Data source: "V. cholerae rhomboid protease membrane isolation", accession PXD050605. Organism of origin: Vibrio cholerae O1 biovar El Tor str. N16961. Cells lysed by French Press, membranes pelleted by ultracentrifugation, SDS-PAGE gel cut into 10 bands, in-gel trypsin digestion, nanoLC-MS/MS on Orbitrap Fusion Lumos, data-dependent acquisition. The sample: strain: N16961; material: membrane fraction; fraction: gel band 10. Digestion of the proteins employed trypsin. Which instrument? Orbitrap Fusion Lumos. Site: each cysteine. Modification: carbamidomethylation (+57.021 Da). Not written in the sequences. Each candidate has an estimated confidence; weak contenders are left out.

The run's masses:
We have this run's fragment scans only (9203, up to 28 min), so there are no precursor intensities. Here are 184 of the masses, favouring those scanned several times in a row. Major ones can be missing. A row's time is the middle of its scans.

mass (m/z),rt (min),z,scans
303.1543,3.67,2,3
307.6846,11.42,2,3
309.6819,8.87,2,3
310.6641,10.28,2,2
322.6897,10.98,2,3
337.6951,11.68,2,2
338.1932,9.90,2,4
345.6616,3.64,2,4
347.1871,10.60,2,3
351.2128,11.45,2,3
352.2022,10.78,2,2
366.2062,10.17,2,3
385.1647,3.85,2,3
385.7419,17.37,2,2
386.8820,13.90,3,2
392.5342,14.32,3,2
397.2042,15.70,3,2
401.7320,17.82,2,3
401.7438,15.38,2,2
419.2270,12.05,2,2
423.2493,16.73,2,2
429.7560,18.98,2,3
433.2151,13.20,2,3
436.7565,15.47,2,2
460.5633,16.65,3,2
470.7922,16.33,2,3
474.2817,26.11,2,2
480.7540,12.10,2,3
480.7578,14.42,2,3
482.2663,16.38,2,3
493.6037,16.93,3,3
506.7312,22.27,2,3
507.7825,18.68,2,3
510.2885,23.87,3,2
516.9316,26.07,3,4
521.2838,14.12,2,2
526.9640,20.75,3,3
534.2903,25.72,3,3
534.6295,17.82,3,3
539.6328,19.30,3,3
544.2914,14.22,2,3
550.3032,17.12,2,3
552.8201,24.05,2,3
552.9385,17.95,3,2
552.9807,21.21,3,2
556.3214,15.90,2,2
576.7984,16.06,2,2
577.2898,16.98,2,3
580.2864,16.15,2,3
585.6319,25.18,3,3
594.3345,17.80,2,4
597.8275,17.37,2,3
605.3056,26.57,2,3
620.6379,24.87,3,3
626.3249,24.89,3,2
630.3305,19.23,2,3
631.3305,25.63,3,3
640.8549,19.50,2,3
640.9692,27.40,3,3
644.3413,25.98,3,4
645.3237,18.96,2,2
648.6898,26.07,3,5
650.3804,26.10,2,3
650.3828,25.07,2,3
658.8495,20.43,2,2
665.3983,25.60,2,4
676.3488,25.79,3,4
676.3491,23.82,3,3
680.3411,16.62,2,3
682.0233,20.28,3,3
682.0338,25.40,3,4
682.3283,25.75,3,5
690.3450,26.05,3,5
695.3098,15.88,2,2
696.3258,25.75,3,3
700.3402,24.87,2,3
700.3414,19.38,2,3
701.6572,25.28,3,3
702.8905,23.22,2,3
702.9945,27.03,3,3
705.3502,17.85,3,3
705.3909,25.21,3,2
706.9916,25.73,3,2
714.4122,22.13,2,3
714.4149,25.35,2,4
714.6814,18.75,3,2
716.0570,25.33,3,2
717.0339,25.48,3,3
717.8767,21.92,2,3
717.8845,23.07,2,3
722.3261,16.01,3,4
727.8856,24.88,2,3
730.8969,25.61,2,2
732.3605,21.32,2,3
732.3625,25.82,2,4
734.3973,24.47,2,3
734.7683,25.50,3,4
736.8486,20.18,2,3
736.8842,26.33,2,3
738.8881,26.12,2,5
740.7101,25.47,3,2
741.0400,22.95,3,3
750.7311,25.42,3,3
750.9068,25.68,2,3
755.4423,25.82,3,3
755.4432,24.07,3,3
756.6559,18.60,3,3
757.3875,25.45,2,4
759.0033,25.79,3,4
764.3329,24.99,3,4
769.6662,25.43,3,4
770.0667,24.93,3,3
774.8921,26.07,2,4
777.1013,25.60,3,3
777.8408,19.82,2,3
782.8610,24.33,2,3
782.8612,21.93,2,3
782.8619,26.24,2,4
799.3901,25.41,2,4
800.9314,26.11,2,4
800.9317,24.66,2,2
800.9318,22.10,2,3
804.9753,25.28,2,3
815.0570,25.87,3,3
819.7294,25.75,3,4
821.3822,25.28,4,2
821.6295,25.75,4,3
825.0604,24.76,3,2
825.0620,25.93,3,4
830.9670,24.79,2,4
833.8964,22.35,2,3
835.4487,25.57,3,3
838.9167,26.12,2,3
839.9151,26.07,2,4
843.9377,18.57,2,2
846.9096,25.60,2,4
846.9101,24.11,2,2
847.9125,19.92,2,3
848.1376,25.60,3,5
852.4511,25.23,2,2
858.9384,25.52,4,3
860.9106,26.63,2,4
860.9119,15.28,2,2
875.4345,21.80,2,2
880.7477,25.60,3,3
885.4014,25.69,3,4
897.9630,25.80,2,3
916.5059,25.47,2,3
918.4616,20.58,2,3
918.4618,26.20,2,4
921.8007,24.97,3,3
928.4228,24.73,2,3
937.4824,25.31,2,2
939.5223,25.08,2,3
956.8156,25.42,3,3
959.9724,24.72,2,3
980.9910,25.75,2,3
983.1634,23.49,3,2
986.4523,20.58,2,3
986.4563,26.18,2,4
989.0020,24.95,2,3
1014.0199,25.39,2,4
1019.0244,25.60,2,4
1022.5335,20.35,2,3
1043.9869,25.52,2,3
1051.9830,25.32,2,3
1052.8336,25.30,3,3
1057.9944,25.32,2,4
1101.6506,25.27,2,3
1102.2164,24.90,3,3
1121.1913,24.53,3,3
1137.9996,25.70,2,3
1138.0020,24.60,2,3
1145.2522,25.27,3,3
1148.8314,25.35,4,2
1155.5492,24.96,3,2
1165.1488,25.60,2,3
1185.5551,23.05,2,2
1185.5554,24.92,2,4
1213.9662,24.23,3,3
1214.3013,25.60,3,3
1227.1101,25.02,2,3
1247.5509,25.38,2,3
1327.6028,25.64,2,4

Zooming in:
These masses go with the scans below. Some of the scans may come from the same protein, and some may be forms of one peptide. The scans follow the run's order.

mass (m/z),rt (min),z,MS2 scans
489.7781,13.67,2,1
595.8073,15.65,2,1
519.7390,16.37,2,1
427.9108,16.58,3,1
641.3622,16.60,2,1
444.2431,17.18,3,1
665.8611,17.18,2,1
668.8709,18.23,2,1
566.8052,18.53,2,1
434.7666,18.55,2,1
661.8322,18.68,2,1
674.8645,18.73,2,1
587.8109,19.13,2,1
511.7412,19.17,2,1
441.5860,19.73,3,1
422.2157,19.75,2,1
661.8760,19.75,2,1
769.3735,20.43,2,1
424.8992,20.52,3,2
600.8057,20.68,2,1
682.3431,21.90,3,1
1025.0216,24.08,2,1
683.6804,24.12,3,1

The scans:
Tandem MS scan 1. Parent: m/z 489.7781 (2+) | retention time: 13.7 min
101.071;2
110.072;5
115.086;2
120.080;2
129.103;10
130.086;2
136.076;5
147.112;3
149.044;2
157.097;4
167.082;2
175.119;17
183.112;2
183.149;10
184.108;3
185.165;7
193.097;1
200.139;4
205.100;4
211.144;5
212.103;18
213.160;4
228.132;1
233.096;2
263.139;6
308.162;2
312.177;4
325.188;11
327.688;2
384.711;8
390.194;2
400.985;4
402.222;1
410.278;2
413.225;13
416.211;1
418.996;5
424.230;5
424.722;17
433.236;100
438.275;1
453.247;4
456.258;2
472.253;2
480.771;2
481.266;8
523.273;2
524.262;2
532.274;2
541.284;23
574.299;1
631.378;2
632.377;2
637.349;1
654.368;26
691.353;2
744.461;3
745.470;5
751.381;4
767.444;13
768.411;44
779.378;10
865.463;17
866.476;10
Sequences that fit:
* LPNLQTHR (confident)
Source protein: Large ribosomal subunit protein bL28 (rpmB, Q9KVC8)
Interpreted peaks:
175.119	y1
312.177	y2
413.225	y3
541.284	y4
654.368	y5
327.688	y5++
768.411	y6
384.711	y6++
865.463	y7
433.236	y7++
211.144	b2
325.188	b3
438.275	b4
523.273	y4-H2O
524.262	y4-NH3
637.349	y5-NH3
751.381	y6-NH3
424.230	y7-H2O++
424.722	y7-NH3++
308.162	b3-NH3
183.149	a2
410.278	a4
480.771	precursor-H2O++
481.266	precursor-NH3++
184.108	PN-CO internal
212.103	PN internal
453.247	PNLQ internal
691.353	PNLQTH internal
101.071	Q immonium
110.072	H immonium

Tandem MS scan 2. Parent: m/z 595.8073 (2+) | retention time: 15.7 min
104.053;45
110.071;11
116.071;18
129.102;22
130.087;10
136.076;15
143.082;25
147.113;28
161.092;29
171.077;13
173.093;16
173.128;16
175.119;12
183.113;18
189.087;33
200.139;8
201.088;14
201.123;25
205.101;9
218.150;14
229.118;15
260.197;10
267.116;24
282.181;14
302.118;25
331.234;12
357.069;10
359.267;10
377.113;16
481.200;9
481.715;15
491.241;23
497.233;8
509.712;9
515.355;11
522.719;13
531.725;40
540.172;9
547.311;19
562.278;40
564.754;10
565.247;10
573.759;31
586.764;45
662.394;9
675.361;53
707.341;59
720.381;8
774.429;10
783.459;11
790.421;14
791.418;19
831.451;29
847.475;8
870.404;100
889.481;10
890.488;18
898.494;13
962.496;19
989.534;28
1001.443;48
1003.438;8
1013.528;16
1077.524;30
Sequences that fit:
* IDDGQM[Oxidation]GVVLK (confident)
Source protein: tRNA sulfurtransferase (thiI, Q9KTK8)
Interpreted peaks:
147.113	y1
260.197	y2
359.267	y3
515.355	y5
662.394	y6
847.475	y8
962.496	y9
1077.524	y10
229.118	b2
129.102	y1-H2O
130.087	y1-NH3
898.494	y9-CH4SO
1013.528	y10-CH4SO
201.123	a2
104.053	M immonium
Likely co-fragmented peptide: STMYCTDIAK, 2+, precursor 595.26. Ions: b2 189.087, y2 218.150, y3 331.234, y5 547.311, y6 707.341, y7 870.404, y8 1001.443

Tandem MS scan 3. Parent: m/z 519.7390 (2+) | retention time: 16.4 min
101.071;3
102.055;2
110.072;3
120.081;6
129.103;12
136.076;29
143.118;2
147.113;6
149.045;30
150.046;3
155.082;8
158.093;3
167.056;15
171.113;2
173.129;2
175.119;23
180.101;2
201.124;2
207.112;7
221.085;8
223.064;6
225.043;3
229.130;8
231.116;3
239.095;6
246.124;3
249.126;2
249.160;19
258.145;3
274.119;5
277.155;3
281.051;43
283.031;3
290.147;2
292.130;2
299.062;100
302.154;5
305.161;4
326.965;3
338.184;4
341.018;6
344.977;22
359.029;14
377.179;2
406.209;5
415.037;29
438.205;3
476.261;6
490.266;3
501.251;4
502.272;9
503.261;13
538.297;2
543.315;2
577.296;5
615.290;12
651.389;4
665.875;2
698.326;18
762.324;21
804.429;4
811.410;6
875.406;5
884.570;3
Sequences that fit:
* YLM[Oxidation]NYYR (confident)
Source protein: GTPase Der (der, Q9KTW7)
Interpreted peaks:
175.119	y1
338.184	y2
501.251	y3
615.290	y4
762.324	y5
875.406	y6
438.205	y6++
277.155	b2
158.093	y1-NH3
698.326	y5-CH4SO
811.410	y6-CH4SO
406.209	y6-CH4SO++
249.160	a2
136.076	Y immonium

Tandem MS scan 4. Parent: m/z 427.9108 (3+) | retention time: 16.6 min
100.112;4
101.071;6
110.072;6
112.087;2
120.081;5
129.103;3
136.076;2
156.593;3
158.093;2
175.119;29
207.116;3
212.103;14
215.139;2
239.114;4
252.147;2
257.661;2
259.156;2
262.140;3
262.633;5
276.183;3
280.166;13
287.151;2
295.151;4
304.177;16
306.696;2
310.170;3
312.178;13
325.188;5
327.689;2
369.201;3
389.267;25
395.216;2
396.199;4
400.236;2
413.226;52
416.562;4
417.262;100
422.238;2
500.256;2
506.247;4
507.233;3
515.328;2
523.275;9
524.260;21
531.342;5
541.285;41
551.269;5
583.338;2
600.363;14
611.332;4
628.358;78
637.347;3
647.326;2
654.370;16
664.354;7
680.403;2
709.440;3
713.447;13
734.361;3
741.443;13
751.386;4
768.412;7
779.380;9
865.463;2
Compared with scan 1, the neutral mass is about 303.17 Da heavier. Shared peaks include scan 1's y1, y2, y3, y4, y5, y5++, y6 and y7. Shifted by that mass: that scan's b3 to 628.358 (b5 here), b4 to 741.443 (b6 here).
Sequences that fit:
* RFLPNLQTHR (confident)
Source protein: Large ribosomal subunit protein bL28 (rpmB, Q9KVC8)
Interpreted peaks:
175.119	y1
312.178	y2
156.593	y2++
413.226	y3
207.116	y3++
541.285	y4
654.370	y5
327.689	y5++
768.412	y6
865.463	y7
304.177	b2
417.262	b3
257.661	b4++
628.358	b5
741.443	b6
158.093	y1-NH3
295.151	y2-NH3
395.216	y3-H2O
396.199	y3-NH3
523.275	y4-H2O
524.260	y4-NH3
262.140	y4-H2O++
262.633	y4-NH3++
637.347	y5-NH3
751.386	y6-NH3
287.151	b2-NH3
400.236	b3-NH3
611.332	b5-NH3
276.183	a2
389.267	a3
600.363	a5
713.447	a6
422.238	precursor-NH3+++
212.103	PN internal
239.114	TH internal
325.188	LPN internal
101.071	Q immonium
110.072	H immonium
112.087	R-NH3 immonium
120.081	F immonium

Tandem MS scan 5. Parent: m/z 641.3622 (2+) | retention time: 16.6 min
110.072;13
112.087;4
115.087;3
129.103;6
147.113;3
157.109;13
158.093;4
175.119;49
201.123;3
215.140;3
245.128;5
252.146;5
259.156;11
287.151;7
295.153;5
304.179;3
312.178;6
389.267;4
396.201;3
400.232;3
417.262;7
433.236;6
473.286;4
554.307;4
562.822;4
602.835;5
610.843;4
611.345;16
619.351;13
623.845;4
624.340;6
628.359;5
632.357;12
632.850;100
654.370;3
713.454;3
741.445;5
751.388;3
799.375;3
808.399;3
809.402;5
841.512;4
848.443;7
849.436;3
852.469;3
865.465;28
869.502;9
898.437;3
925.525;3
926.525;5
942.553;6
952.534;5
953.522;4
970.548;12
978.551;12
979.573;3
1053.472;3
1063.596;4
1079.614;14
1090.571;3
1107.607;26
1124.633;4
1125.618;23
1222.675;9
The same neutral mass as scan 4, in a different charge state and at about the same time. Shared peaks include that scan's b2, b3, b5, b6, y1, y2, y5 and y7.
Sequences that fit:
* RFLPNLQTHR (confident)
Source protein: Large ribosomal subunit protein bL28 (rpmB, Q9KVC8)
Interpreted peaks:
175.119	y1
312.178	y2
654.370	y5
865.465	y7
433.236	y7++
978.551	y8
1125.618	y9
304.179	b2
417.262	b3
628.359	b5
741.445	b6
869.502	b7
970.548	b8
1107.607	b9
554.307	b9++
157.109	y1-H2O
158.093	y1-NH3
295.153	y2-NH3
396.201	y3-NH3
751.388	y6-NH3
848.443	y7-NH3
287.151	b2-NH3
400.232	b3-NH3
852.469	b7-NH3
952.534	b8-H2O
953.522	b8-NH3
1090.571	b9-NH3
389.267	a3
942.553	a8
1079.614	a9
632.357	precursor-H2O++
632.850	precursor-NH3++
110.072	H immonium
112.087	R-NH3 immonium

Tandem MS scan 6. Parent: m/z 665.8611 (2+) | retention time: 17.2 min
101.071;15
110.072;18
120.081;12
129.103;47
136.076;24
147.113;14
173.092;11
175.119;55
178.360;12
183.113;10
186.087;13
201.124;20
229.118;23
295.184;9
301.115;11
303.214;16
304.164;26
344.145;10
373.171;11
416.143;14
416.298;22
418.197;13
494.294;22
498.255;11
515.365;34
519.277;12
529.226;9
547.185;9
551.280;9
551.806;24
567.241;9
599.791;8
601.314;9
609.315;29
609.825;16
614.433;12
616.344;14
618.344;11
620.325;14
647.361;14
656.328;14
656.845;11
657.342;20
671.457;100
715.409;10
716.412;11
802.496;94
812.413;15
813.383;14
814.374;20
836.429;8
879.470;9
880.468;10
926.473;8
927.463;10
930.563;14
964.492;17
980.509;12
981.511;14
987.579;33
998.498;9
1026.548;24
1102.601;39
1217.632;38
Relative to scan 2, this peptide measures about 140.11 Da heavier. Shared peaks include that scan's b2. Shifted by that mass: that scan's y6 to 802.496 (y7 here), y8 to 987.579 (y9 here), y9 to 1102.601 (y10 here), y10 to 1217.632 (y11 here).
Sequences that fit:
* IDDGQMGVVLKR (confident)
Source protein: tRNA sulfurtransferase (thiI, Q9KTK8)
Interpreted peaks:
175.119	y1
303.214	y2
416.298	y3
515.365	y4
614.433	y5
671.457	y6
802.496	y7
930.563	y8
987.579	y9
494.294	y9++
1102.601	y10
551.806	y10++
1217.632	y11
609.315	y11++
229.118	b2
344.145	b3
529.226	b5
201.124	a2
657.342	precursor-NH3++
186.087	GQ internal
301.115	DGQ internal
416.143	DDGQ internal
101.071	Q immonium

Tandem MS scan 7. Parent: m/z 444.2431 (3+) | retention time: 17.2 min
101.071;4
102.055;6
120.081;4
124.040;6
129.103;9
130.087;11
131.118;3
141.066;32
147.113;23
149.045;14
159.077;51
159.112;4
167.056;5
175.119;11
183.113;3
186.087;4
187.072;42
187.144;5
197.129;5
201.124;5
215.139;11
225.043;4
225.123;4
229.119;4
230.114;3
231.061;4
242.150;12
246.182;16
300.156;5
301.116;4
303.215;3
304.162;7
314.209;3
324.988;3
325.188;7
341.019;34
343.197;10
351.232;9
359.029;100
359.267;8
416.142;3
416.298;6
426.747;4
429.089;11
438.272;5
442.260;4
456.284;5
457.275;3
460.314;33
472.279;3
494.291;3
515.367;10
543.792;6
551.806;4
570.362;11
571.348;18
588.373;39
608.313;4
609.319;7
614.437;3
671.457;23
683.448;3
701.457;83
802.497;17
The same neutral mass as scan 6, at another charge and at about the same time. Shared peaks include scan 6's y3, y4, y5, y6, y7, y9++, y10++ and y11++.
Sequences that fit:
* IDDGQMGVVLKR (probable)
Source protein: tRNA sulfurtransferase (thiI, Q9KTK8)
Interpreted peaks:
175.119	y1
303.215	y2
416.298	y3
515.367	y4
614.437	y5
671.457	y6
802.497	y7
494.291	y9++
551.806	y10++
609.319	y11++
229.119	b2
201.124	a2
101.071	Q immonium
Likely co-fragmented peptide: GELQTLVK, 2+, precursor 444.26. Ions: y1 147.113, b2 187.072, y2 246.182, b3 300.156, y3 359.267, y4 460.314, y5 588.373, y6 701.457

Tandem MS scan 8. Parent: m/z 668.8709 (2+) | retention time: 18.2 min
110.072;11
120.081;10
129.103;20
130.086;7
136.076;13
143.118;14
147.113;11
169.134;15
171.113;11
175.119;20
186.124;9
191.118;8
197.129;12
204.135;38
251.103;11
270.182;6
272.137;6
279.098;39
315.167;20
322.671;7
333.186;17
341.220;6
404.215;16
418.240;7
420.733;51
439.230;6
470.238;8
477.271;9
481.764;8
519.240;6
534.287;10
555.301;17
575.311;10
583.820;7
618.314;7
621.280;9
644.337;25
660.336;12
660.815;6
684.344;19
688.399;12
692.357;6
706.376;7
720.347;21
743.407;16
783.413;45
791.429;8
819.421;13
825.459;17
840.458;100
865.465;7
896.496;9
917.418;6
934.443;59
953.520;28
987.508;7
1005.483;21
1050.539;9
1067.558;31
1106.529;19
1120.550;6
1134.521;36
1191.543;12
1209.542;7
Sequences that fit:
* GLVNGIVEHTAAR (confident)
Source protein: Purine nucleoside phosphorylase (VC_0710, Q9KU19)
Interpreted peaks:
175.119	y1
418.240	y4
555.301	y5
684.344	y6
783.413	y7
896.496	y8
953.520	y9
1067.558	y10
534.287	y10++
583.820	y11++
171.113	b2
270.182	b3
1050.539	y10-NH3
575.311	y11-NH3++
143.118	a2
110.072	H immonium

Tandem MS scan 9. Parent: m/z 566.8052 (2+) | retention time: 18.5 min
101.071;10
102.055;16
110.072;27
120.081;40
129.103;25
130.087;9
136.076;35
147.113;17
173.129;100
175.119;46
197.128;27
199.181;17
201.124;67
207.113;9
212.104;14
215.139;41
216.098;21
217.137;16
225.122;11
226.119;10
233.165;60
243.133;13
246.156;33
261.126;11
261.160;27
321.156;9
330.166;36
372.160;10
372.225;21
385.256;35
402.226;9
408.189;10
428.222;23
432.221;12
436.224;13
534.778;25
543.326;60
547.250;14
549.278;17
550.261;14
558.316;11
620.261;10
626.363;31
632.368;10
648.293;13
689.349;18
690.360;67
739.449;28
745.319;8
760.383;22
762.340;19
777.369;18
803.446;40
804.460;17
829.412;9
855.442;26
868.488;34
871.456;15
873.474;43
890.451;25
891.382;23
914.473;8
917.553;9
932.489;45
Sequences that fit:
* SLEIM[Oxidation]GTPIR (confident)
Source protein: GTPase Der (der, Q9KTW7)
Interpreted peaks:
175.119	y1
385.256	y3
543.326	y5
690.360	y6
803.446	y7
402.226	y7++
932.489	y8
201.124	b2
330.166	b3
626.363	y6-CH4SO
739.449	y7-CH4SO
868.488	y8-CH4SO
914.473	y8-H2O
173.129	a2
102.055	E immonium
Likely co-fragmented peptide: FLLATTDPQK, 2+, precursor 567.31. Ions: y1 147.113, b2 261.160, y3 372.225, y6 689.349, y7 760.383, y8 873.474

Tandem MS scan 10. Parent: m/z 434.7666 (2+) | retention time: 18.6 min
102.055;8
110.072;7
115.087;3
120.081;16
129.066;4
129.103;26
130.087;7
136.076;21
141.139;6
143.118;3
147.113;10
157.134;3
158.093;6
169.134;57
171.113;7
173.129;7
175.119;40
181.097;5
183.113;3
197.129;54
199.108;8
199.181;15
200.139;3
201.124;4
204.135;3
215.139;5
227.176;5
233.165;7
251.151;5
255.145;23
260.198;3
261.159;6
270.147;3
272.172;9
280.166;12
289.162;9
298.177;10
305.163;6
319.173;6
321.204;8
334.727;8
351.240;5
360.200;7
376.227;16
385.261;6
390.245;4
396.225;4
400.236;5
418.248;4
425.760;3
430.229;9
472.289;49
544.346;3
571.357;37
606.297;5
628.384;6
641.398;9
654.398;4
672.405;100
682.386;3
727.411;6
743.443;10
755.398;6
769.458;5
Sequences that fit: unknown

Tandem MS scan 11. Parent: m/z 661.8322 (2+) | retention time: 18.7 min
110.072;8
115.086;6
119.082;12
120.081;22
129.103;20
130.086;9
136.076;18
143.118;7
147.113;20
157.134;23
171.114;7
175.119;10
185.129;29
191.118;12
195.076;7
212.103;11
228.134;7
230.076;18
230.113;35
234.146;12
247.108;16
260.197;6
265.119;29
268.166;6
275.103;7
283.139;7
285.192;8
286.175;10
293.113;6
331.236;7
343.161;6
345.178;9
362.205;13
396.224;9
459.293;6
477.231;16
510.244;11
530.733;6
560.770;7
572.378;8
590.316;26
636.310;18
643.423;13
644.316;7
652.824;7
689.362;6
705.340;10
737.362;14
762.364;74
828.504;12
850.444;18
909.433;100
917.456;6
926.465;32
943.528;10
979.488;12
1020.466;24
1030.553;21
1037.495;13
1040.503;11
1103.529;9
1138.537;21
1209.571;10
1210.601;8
Sequences that fit:
* LATQFGDLDQSK (confident)
Source protein: tRNA sulfurtransferase (thiI, Q9KTK8)
Interpreted peaks:
147.113	y1
234.146	y2
362.205	y3
477.231	y4
590.316	y5
705.340	y6
762.364	y7
909.433	y8
1037.495	y9
1138.537	y10
1209.571	y11
185.129	b2
286.175	b3
129.103	y1-H2O
130.086	y1-NH3
345.178	y3-NH3
1020.466	y9-NH3
510.244	y9-H2O++
560.770	y10-H2O++
268.166	b3-H2O
396.224	b4-H2O
157.134	a2
652.824	precursor-H2O++
212.103	TQ-H2O internal
230.113	TQ internal
120.081	F immonium

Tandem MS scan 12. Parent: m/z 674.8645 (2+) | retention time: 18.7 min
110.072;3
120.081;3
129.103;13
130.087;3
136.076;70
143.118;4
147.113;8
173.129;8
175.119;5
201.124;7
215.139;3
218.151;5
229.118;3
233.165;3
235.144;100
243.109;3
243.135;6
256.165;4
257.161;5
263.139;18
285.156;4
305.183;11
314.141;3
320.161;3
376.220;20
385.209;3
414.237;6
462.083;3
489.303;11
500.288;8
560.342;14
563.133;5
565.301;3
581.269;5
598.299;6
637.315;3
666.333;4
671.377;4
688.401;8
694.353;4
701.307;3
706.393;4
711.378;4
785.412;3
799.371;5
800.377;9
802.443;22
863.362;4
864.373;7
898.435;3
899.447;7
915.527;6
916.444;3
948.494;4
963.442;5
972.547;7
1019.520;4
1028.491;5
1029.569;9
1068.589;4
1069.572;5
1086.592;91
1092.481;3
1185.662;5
Sequences that fit:
* YVGGGLNQAIASAK (confident)
Source protein: tRNA sulfurtransferase (thiI, Q9KTK8)
Interpreted peaks:
147.113	y1
218.151	y2
305.183	y3
376.220	y4
489.303	y5
560.342	y6
688.401	y7
802.443	y8
915.527	y9
972.547	y10
1029.569	y11
1086.592	y12
1185.662	y13
263.139	b2
320.161	b3
129.103	y1-H2O
130.087	y1-NH3
201.124	y2-NH3
671.377	y7-NH3
785.412	y8-NH3
1068.589	y12-H2O
1069.572	y12-NH3
235.144	a2
243.109	NQ internal
256.165	AIA internal
285.156	GLN internal
136.076	Y immonium

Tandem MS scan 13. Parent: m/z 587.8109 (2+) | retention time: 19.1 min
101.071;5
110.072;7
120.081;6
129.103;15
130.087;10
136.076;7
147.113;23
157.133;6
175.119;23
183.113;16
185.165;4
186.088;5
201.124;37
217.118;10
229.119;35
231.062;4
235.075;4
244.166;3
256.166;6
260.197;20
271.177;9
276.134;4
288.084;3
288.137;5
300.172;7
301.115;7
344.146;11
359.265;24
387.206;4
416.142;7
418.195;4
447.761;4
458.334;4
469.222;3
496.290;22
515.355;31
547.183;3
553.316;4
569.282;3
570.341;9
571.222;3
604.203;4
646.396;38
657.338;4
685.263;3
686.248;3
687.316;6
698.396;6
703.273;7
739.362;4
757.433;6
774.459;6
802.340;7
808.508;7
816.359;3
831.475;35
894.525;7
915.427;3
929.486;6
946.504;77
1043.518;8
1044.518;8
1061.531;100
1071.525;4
Against scan 2, the neutral mass is about 15.99 Da lighter. The peaks in common include scan 2's b2, y1, y2, y3 and y5. Moved by the same mass: that scan's y6 to 646.396, y8 to 831.475, y9 to 946.504, y10 to 1061.531.
Sequences that fit:
* IDDGQMGVVLK (confident)
Source protein: tRNA sulfurtransferase (thiI, Q9KTK8)
Interpreted peaks:
147.113	y1
260.197	y2
359.265	y3
458.334	y4
515.355	y5
646.396	y6
774.459	y7
831.475	y8
946.504	y9
1061.531	y10
229.119	b2
344.146	b3
816.359	b8
915.427	b9
129.103	y1-H2O
130.087	y1-NH3
757.433	y7-NH3
1043.518	y10-H2O
201.124	a2
186.088	GQ internal
231.062	DD internal
256.166	GVV internal
288.084	DDG internal
288.137	MGV internal
301.115	DGQ internal
387.206	MGVV internal
416.142	DDGQ internal
101.071	Q immonium
1044.518	y10-H2O 13C

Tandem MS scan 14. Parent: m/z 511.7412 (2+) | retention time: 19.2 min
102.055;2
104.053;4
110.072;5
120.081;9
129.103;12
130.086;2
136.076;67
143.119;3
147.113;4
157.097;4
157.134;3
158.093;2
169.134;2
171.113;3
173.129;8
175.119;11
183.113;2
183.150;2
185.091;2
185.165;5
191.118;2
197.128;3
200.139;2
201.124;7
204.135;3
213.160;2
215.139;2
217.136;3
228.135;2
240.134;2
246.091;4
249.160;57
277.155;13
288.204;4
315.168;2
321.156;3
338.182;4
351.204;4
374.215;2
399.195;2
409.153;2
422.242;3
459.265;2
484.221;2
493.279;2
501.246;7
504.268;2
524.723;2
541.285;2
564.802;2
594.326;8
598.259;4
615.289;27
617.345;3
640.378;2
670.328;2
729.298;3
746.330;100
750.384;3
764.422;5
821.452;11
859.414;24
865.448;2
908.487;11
Relative to scan 3, this peptide measures about 16.00 Da lighter. Shared peaks include that scan's b2, y1, y2, y3 and y4. Shifted by that mass: scan 3's y5 to 746.330, y6 to 859.414.
Sequences that fit:
* YLMNYYR (confident)
Source protein: GTPase Der (der, Q9KTW7)
Interpreted peaks:
175.119	y1
338.182	y2
501.246	y3
615.289	y4
746.330	y5
859.414	y6
277.155	b2
158.093	y1-NH3
321.156	y2-NH3
484.221	y3-NH3
598.259	y4-NH3
729.298	y5-NH3
249.160	a2
246.091	MN internal
409.153	MNY internal
104.053	M immonium
136.076	Y immonium
Likely co-fragmented peptide: LSGGITAAFGK, 2+, precursor 511.29. Ions: y1 147.113, b2 201.124, y2 204.135, b4 315.168, y3 351.204, y4 422.242, y5 493.279, y6 594.326, y9 821.452, y10 908.487

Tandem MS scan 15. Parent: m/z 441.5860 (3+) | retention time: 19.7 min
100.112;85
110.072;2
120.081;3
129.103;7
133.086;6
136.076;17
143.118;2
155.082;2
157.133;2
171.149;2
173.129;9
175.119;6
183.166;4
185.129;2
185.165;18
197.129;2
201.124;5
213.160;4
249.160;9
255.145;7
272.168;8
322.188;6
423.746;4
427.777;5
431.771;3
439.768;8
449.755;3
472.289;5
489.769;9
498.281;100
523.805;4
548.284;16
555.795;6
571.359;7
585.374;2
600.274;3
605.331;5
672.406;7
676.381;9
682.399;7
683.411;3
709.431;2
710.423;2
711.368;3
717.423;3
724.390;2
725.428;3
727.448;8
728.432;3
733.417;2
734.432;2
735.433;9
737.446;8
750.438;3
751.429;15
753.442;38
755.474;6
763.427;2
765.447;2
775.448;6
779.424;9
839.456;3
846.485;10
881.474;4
Sequences that fit:
* LYSIAVKPEFR (confident)
Source protein: Acetyltransferase, GNAT family (VC_2332, Q9KPN4)
Interpreted peaks:
175.119	y1
322.188	y2
548.284	y4
676.381	y5
775.448	y6
846.485	y7
423.746	y7++
523.805	y9++
605.331	y10++
249.160	a2
120.081	F immonium
136.076	Y immonium

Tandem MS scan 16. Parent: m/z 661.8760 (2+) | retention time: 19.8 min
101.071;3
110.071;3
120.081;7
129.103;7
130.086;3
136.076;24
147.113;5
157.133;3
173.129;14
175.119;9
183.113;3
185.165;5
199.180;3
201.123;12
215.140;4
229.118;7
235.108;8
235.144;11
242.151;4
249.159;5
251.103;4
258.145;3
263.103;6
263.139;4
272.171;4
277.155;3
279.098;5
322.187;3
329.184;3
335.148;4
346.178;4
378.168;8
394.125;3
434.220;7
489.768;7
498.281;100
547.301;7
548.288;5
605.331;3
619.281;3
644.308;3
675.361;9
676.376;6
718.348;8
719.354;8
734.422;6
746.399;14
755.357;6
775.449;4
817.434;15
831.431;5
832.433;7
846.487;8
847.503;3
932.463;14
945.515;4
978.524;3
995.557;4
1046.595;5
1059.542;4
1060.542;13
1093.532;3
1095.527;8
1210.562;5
Same neutral mass as scan 15, in a different charge state and at about the same time. Recurring here: that scan's y1, y2, y4, y5, y6, y7 and y10++.
Sequences that fit:
* LYSIAVKPEFR (confident)
Source protein: Acetyltransferase, GNAT family (VC_2332, Q9KPN4)
Interpreted peaks:
175.119	y1
322.187	y2
548.288	y4
676.376	y5
775.449	y6
846.487	y7
1046.595	y9
605.331	y10++
277.155	b2
346.178	b3-H2O
249.159	a2
120.081	F immonium
136.076	Y immonium
Likely co-fragmented peptide: LDYDAAQIVCR, 2+, precursor 662.32. Ions: b2 229.118, y2 335.148, y3 434.220, y4 547.301, y5 675.361, y6 746.399, y7 817.434, y8 932.463, y9 1095.527

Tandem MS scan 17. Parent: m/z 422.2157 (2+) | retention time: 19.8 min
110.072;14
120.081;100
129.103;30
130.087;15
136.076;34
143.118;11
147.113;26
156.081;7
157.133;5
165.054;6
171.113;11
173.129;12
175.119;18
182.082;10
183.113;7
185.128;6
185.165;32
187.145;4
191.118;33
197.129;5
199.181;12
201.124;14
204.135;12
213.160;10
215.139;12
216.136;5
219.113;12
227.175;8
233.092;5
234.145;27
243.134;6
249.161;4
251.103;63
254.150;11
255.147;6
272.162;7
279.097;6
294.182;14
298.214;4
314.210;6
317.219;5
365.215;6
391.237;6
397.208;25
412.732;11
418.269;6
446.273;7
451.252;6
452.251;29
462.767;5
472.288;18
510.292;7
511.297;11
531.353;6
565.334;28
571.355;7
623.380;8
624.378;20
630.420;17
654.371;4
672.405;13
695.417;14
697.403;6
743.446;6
Sequences that fit:
* DYISAFK (confident)
Source protein: Protein TusC homolog (tusC, Q9KV01)
Interpreted peaks:
147.113	y1
294.182	y2
365.215	y3
452.251	y4
565.334	y5
279.097	b2
129.103	y1-H2O
130.087	y1-NH3
251.103	a2
254.150	ISA-H2O internal
272.162	ISA internal
120.081	F immonium
136.076	Y immonium
Likely co-fragmented peptide: VIVITIGK, 2+, precursor 421.79. Ions: y2 204.135, b2 213.160, y3 317.219, y4 418.269, y5 531.353, y6 630.420

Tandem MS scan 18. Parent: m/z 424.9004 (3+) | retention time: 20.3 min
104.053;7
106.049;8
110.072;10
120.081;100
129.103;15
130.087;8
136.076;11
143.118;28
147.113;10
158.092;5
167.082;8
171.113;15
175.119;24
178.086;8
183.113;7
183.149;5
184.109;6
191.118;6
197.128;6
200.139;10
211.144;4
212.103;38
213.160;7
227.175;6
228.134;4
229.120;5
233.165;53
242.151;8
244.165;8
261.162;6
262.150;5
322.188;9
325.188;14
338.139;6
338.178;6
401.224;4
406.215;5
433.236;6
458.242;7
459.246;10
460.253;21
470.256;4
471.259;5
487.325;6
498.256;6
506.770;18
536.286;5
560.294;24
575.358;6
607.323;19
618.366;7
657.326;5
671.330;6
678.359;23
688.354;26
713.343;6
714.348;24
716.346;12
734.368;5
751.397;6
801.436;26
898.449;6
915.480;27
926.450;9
Sequences that fit:
* FLPNLQTHRF (confident)
Source protein: Large ribosomal subunit protein bL28 (rpmB, Q9KVC8)
Interpreted peaks:
322.188	y2
459.246	y3
560.294	y4
688.354	y5
801.436	y6
401.224	y6++
915.480	y7
458.242	y7++
506.770	y8++
261.162	b2
671.330	y5-NH3
898.449	y7-NH3
498.256	y8-NH3++
233.165	a2
183.149	LP-CO internal
184.109	PN-CO internal
200.139	NL-CO internal
211.144	LP internal
212.103	PN internal
228.134	NL internal
242.151	LQ internal
325.188	LPN internal
110.072	H immonium
120.081	F immonium

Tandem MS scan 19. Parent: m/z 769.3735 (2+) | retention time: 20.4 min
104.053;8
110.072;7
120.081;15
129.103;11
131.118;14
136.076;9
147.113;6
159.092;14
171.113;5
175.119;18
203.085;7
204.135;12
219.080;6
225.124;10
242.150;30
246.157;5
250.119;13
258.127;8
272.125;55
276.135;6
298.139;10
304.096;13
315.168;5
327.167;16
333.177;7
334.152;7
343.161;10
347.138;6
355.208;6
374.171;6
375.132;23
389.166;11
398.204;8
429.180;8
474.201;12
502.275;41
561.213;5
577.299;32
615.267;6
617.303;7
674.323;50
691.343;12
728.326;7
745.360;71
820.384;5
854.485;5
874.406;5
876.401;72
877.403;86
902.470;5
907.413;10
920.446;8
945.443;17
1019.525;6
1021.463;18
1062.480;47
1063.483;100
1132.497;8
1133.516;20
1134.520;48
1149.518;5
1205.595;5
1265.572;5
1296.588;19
Sequences that fit:
* IQFQNSENPFEGK (probable)
Source protein: GTPase Der (der, Q9KTW7)
Interpreted peaks:
147.113	y1
204.135	y2
333.177	y3
577.299	y5
691.343	y6
820.384	y7
907.413	y8
1021.463	y9
1149.518	y10
1296.588	y11
242.150	b2
129.103	y1-H2O
315.168	y3-H2O
1132.497	y10-NH3
225.124	b2-NH3
374.171	PFE internal
120.081	F immonium
Likely co-fragmented peptide: VGDMAWMAGDQQAR, 2+, precursor 768.34. Ions: y1 175.119, y2 246.157, b3 272.125, b5 474.201, y4 502.275, y5 617.303, y6 674.323, y7 745.360, y8 876.401, y9 1062.480, y10 1133.516

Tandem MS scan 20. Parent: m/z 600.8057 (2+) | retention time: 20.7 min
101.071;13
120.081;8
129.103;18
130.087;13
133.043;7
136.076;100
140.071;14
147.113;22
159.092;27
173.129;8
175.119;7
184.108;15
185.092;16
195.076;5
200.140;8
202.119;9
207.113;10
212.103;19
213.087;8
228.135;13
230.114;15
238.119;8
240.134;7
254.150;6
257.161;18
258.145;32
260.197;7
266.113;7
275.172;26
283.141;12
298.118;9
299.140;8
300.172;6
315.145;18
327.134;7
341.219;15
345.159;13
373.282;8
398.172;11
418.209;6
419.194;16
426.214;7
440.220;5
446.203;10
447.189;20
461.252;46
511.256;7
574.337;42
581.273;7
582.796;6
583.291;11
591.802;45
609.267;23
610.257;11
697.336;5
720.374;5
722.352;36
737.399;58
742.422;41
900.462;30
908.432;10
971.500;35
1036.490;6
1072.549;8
Sequences that fit:
* QTAYYLWQK (confident)
Source protein: tRNA sulfurtransferase (thiI, Q9KTK8)
Interpreted peaks:
147.113	y1
275.172	y2
461.252	y3
574.337	y4
737.399	y5
900.462	y6
971.500	y7
1072.549	y8
230.114	b2
129.103	y1-H2O
130.087	y1-NH3
257.161	y2-H2O
258.145	y2-NH3
720.374	y5-NH3
212.103	b2-H2O
213.087	b2-NH3
283.141	b3-H2O
446.203	b4-H2O
447.189	b4-NH3
609.267	b5-H2O
610.257	b5-NH3
722.352	b6-H2O
908.432	b7-H2O
1036.490	b8-H2O
101.071	a1
202.119	a2
591.802	precursor-H2O++
299.140	YY-CO internal
300.172	LW internal
315.145	WQ internal
327.134	YY internal
398.172	AYY internal
440.220	YYL internal
511.256	AYYL internal
136.076	Y immonium
159.092	W immonium

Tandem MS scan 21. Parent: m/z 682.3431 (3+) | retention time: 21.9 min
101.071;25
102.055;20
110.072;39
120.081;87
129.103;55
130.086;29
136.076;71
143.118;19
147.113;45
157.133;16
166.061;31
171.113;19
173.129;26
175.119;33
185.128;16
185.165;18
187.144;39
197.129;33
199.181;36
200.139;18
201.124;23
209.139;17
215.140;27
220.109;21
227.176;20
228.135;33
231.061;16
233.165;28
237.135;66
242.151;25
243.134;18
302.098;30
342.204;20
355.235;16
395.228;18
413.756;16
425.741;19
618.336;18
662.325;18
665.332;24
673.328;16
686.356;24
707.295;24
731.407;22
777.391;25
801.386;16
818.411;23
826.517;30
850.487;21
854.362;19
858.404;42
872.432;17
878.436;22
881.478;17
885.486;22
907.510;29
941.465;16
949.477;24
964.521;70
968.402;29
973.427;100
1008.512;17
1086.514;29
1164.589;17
Sequences that fit:
* VHYCFFNLGGPAHEIGVK (probable)
Source protein: tRNA sulfurtransferase (thiI, Q9KTK8)
Interpreted peaks:
147.113	y1
850.487	y8
425.741	y8++
907.510	y9
964.521	y10
237.135	b2
707.295	b5
854.362	b6
968.402	b7
129.103	y1-H2O
130.086	y1-NH3
209.139	a2
228.135	LGG internal
102.055	E immonium
110.072	H immonium
120.081	F immonium
136.076	Y immonium

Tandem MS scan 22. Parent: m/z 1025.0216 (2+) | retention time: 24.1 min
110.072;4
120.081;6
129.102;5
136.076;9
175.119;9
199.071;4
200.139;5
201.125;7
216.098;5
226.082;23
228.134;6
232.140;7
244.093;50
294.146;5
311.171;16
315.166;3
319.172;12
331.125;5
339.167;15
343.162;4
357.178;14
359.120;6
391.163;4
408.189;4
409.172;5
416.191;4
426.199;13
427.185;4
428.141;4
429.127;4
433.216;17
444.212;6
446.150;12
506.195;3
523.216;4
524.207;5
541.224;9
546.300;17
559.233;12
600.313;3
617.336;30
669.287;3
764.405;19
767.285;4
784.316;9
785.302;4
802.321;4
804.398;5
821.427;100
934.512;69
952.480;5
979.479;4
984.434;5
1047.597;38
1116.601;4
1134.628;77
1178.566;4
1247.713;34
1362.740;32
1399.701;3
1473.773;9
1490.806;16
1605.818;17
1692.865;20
Sequences that fit:
* ENISDQDLSLLGFALNSGR (probable)
Source protein: GTPase Der (der, Q9KTW7)
Interpreted peaks:
175.119	y1
232.140	y2
319.172	y3
433.216	y4
546.300	y5
617.336	y6
764.405	y7
821.427	y8
934.512	y9
1047.597	y10
1134.628	y11
1247.713	y12
1362.740	y13
1490.806	y14
1605.818	y15
1692.865	y16
244.093	b2
357.178	b3
444.212	b4
559.233	b5
802.321	b7
416.191	y4-NH3
600.313	y6-NH3
804.398	y8-NH3
1473.773	y14-NH3
226.082	b2-H2O
339.167	b3-H2O
426.199	b4-H2O
427.185	b4-NH3
541.224	b5-H2O
669.287	b6-H2O
784.316	b7-H2O
785.302	b7-NH3
984.434	b9-H2O
216.098	a2
200.139	NI-CO internal
201.125	IS internal
228.134	NI internal
315.166	NIS internal
331.125	SDQ internal
359.120	DQD internal
446.150	SDQD internal
120.081	F immonium

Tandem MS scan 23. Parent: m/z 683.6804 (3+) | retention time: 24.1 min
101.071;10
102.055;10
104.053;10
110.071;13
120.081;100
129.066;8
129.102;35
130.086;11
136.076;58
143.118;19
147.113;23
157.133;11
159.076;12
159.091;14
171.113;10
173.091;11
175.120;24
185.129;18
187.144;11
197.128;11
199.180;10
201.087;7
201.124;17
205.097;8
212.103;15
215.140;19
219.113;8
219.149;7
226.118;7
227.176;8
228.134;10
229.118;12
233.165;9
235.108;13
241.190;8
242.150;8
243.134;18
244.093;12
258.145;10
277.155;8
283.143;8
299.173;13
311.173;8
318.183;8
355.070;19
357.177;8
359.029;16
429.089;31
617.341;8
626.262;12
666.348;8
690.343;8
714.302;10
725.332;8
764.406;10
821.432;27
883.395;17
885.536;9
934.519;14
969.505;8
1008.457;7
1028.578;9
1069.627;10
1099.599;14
Same neutral mass as scan 22, at another charge and at about the same time. The peaks in common include that scan's b2, b3, y1, y6, y7, y8 and y9.
Sequences that fit:
* ENISDQDLSLLGFALNSGR (probable)
Source protein: GTPase Der (der, Q9KTW7)
Interpreted peaks:
175.120	y1
617.341	y6
764.406	y7
821.432	y8
934.519	y9
244.093	b2
357.177	b3
102.055	a1
299.173	ALN internal
318.183	LGF internal
101.071	Q immonium
120.081	F immonium

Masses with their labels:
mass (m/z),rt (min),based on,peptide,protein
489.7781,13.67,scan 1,LPNLQTHR,rpmB
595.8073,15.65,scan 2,IDDGQM[Oxidation]GVVLK,thiI
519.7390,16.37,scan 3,YLM[Oxidation]NYYR,der
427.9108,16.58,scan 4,RFLPNLQTHR,rpmB
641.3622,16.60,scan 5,RFLPNLQTHR,rpmB
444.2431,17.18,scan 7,IDDGQMGVVLKR,thiI
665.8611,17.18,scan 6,IDDGQMGVVLKR,thiI
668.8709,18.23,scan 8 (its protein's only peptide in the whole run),GLVNGIVEHTAAR,Purine nucleoside phosphorylase (Q9KU19) (rests on one peptide)
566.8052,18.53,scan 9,SLEIM[Oxidation]GTPIR,der
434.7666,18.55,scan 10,no label,-
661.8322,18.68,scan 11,LATQFGDLDQSK,thiI
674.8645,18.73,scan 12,YVGGGLNQAIASAK,thiI
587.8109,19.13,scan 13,IDDGQMGVVLK,thiI
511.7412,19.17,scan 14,YLMNYYR,der
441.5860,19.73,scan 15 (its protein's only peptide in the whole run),LYSIAVKPEFR,"Acetyltransferase, GNAT family (Q9KPN4) (rests on one peptide)"
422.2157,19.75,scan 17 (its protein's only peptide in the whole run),DYISAFK,tusC (rests on one peptide)
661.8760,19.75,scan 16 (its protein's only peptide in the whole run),LYSIAVKPEFR,"Acetyltransferase, GNAT family (Q9KPN4) (rests on one peptide)"
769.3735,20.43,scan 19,IQFQNSENPFEGK,der
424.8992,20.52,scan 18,FLPNLQTHRF,rpmB
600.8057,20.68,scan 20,QTAYYLWQK,thiI
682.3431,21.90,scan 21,VHYCFFNLGGPAHEIGVK,thiI
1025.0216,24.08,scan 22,ENISDQDLSLLGFALNSGR,der
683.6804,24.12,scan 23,ENISDQDLSLLGFALNSGR,der

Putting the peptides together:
- Scans 1, 4, 5 and 18: 3 peptides of Large ribosomal subunit protein bL28 (rpmB, Q9KVC8). These scans cover residues 28-38 of its 78 residues.
- Scans 2, 6, 7, 11, 12, 13, 20 and 21: 6 peptides of tRNA sulfurtransferase (thiI, Q9KTK8). These scans cover residues 127-140, 204-230, 255-266 and 440-451 of its 483 residues.
- Scans 3, 9, 14, 19, 22 and 23: 4 peptides of GTPase Der (der, Q9KTW7). These scans cover residues 299-317, 440-446 and 448-470 of its 494 residues.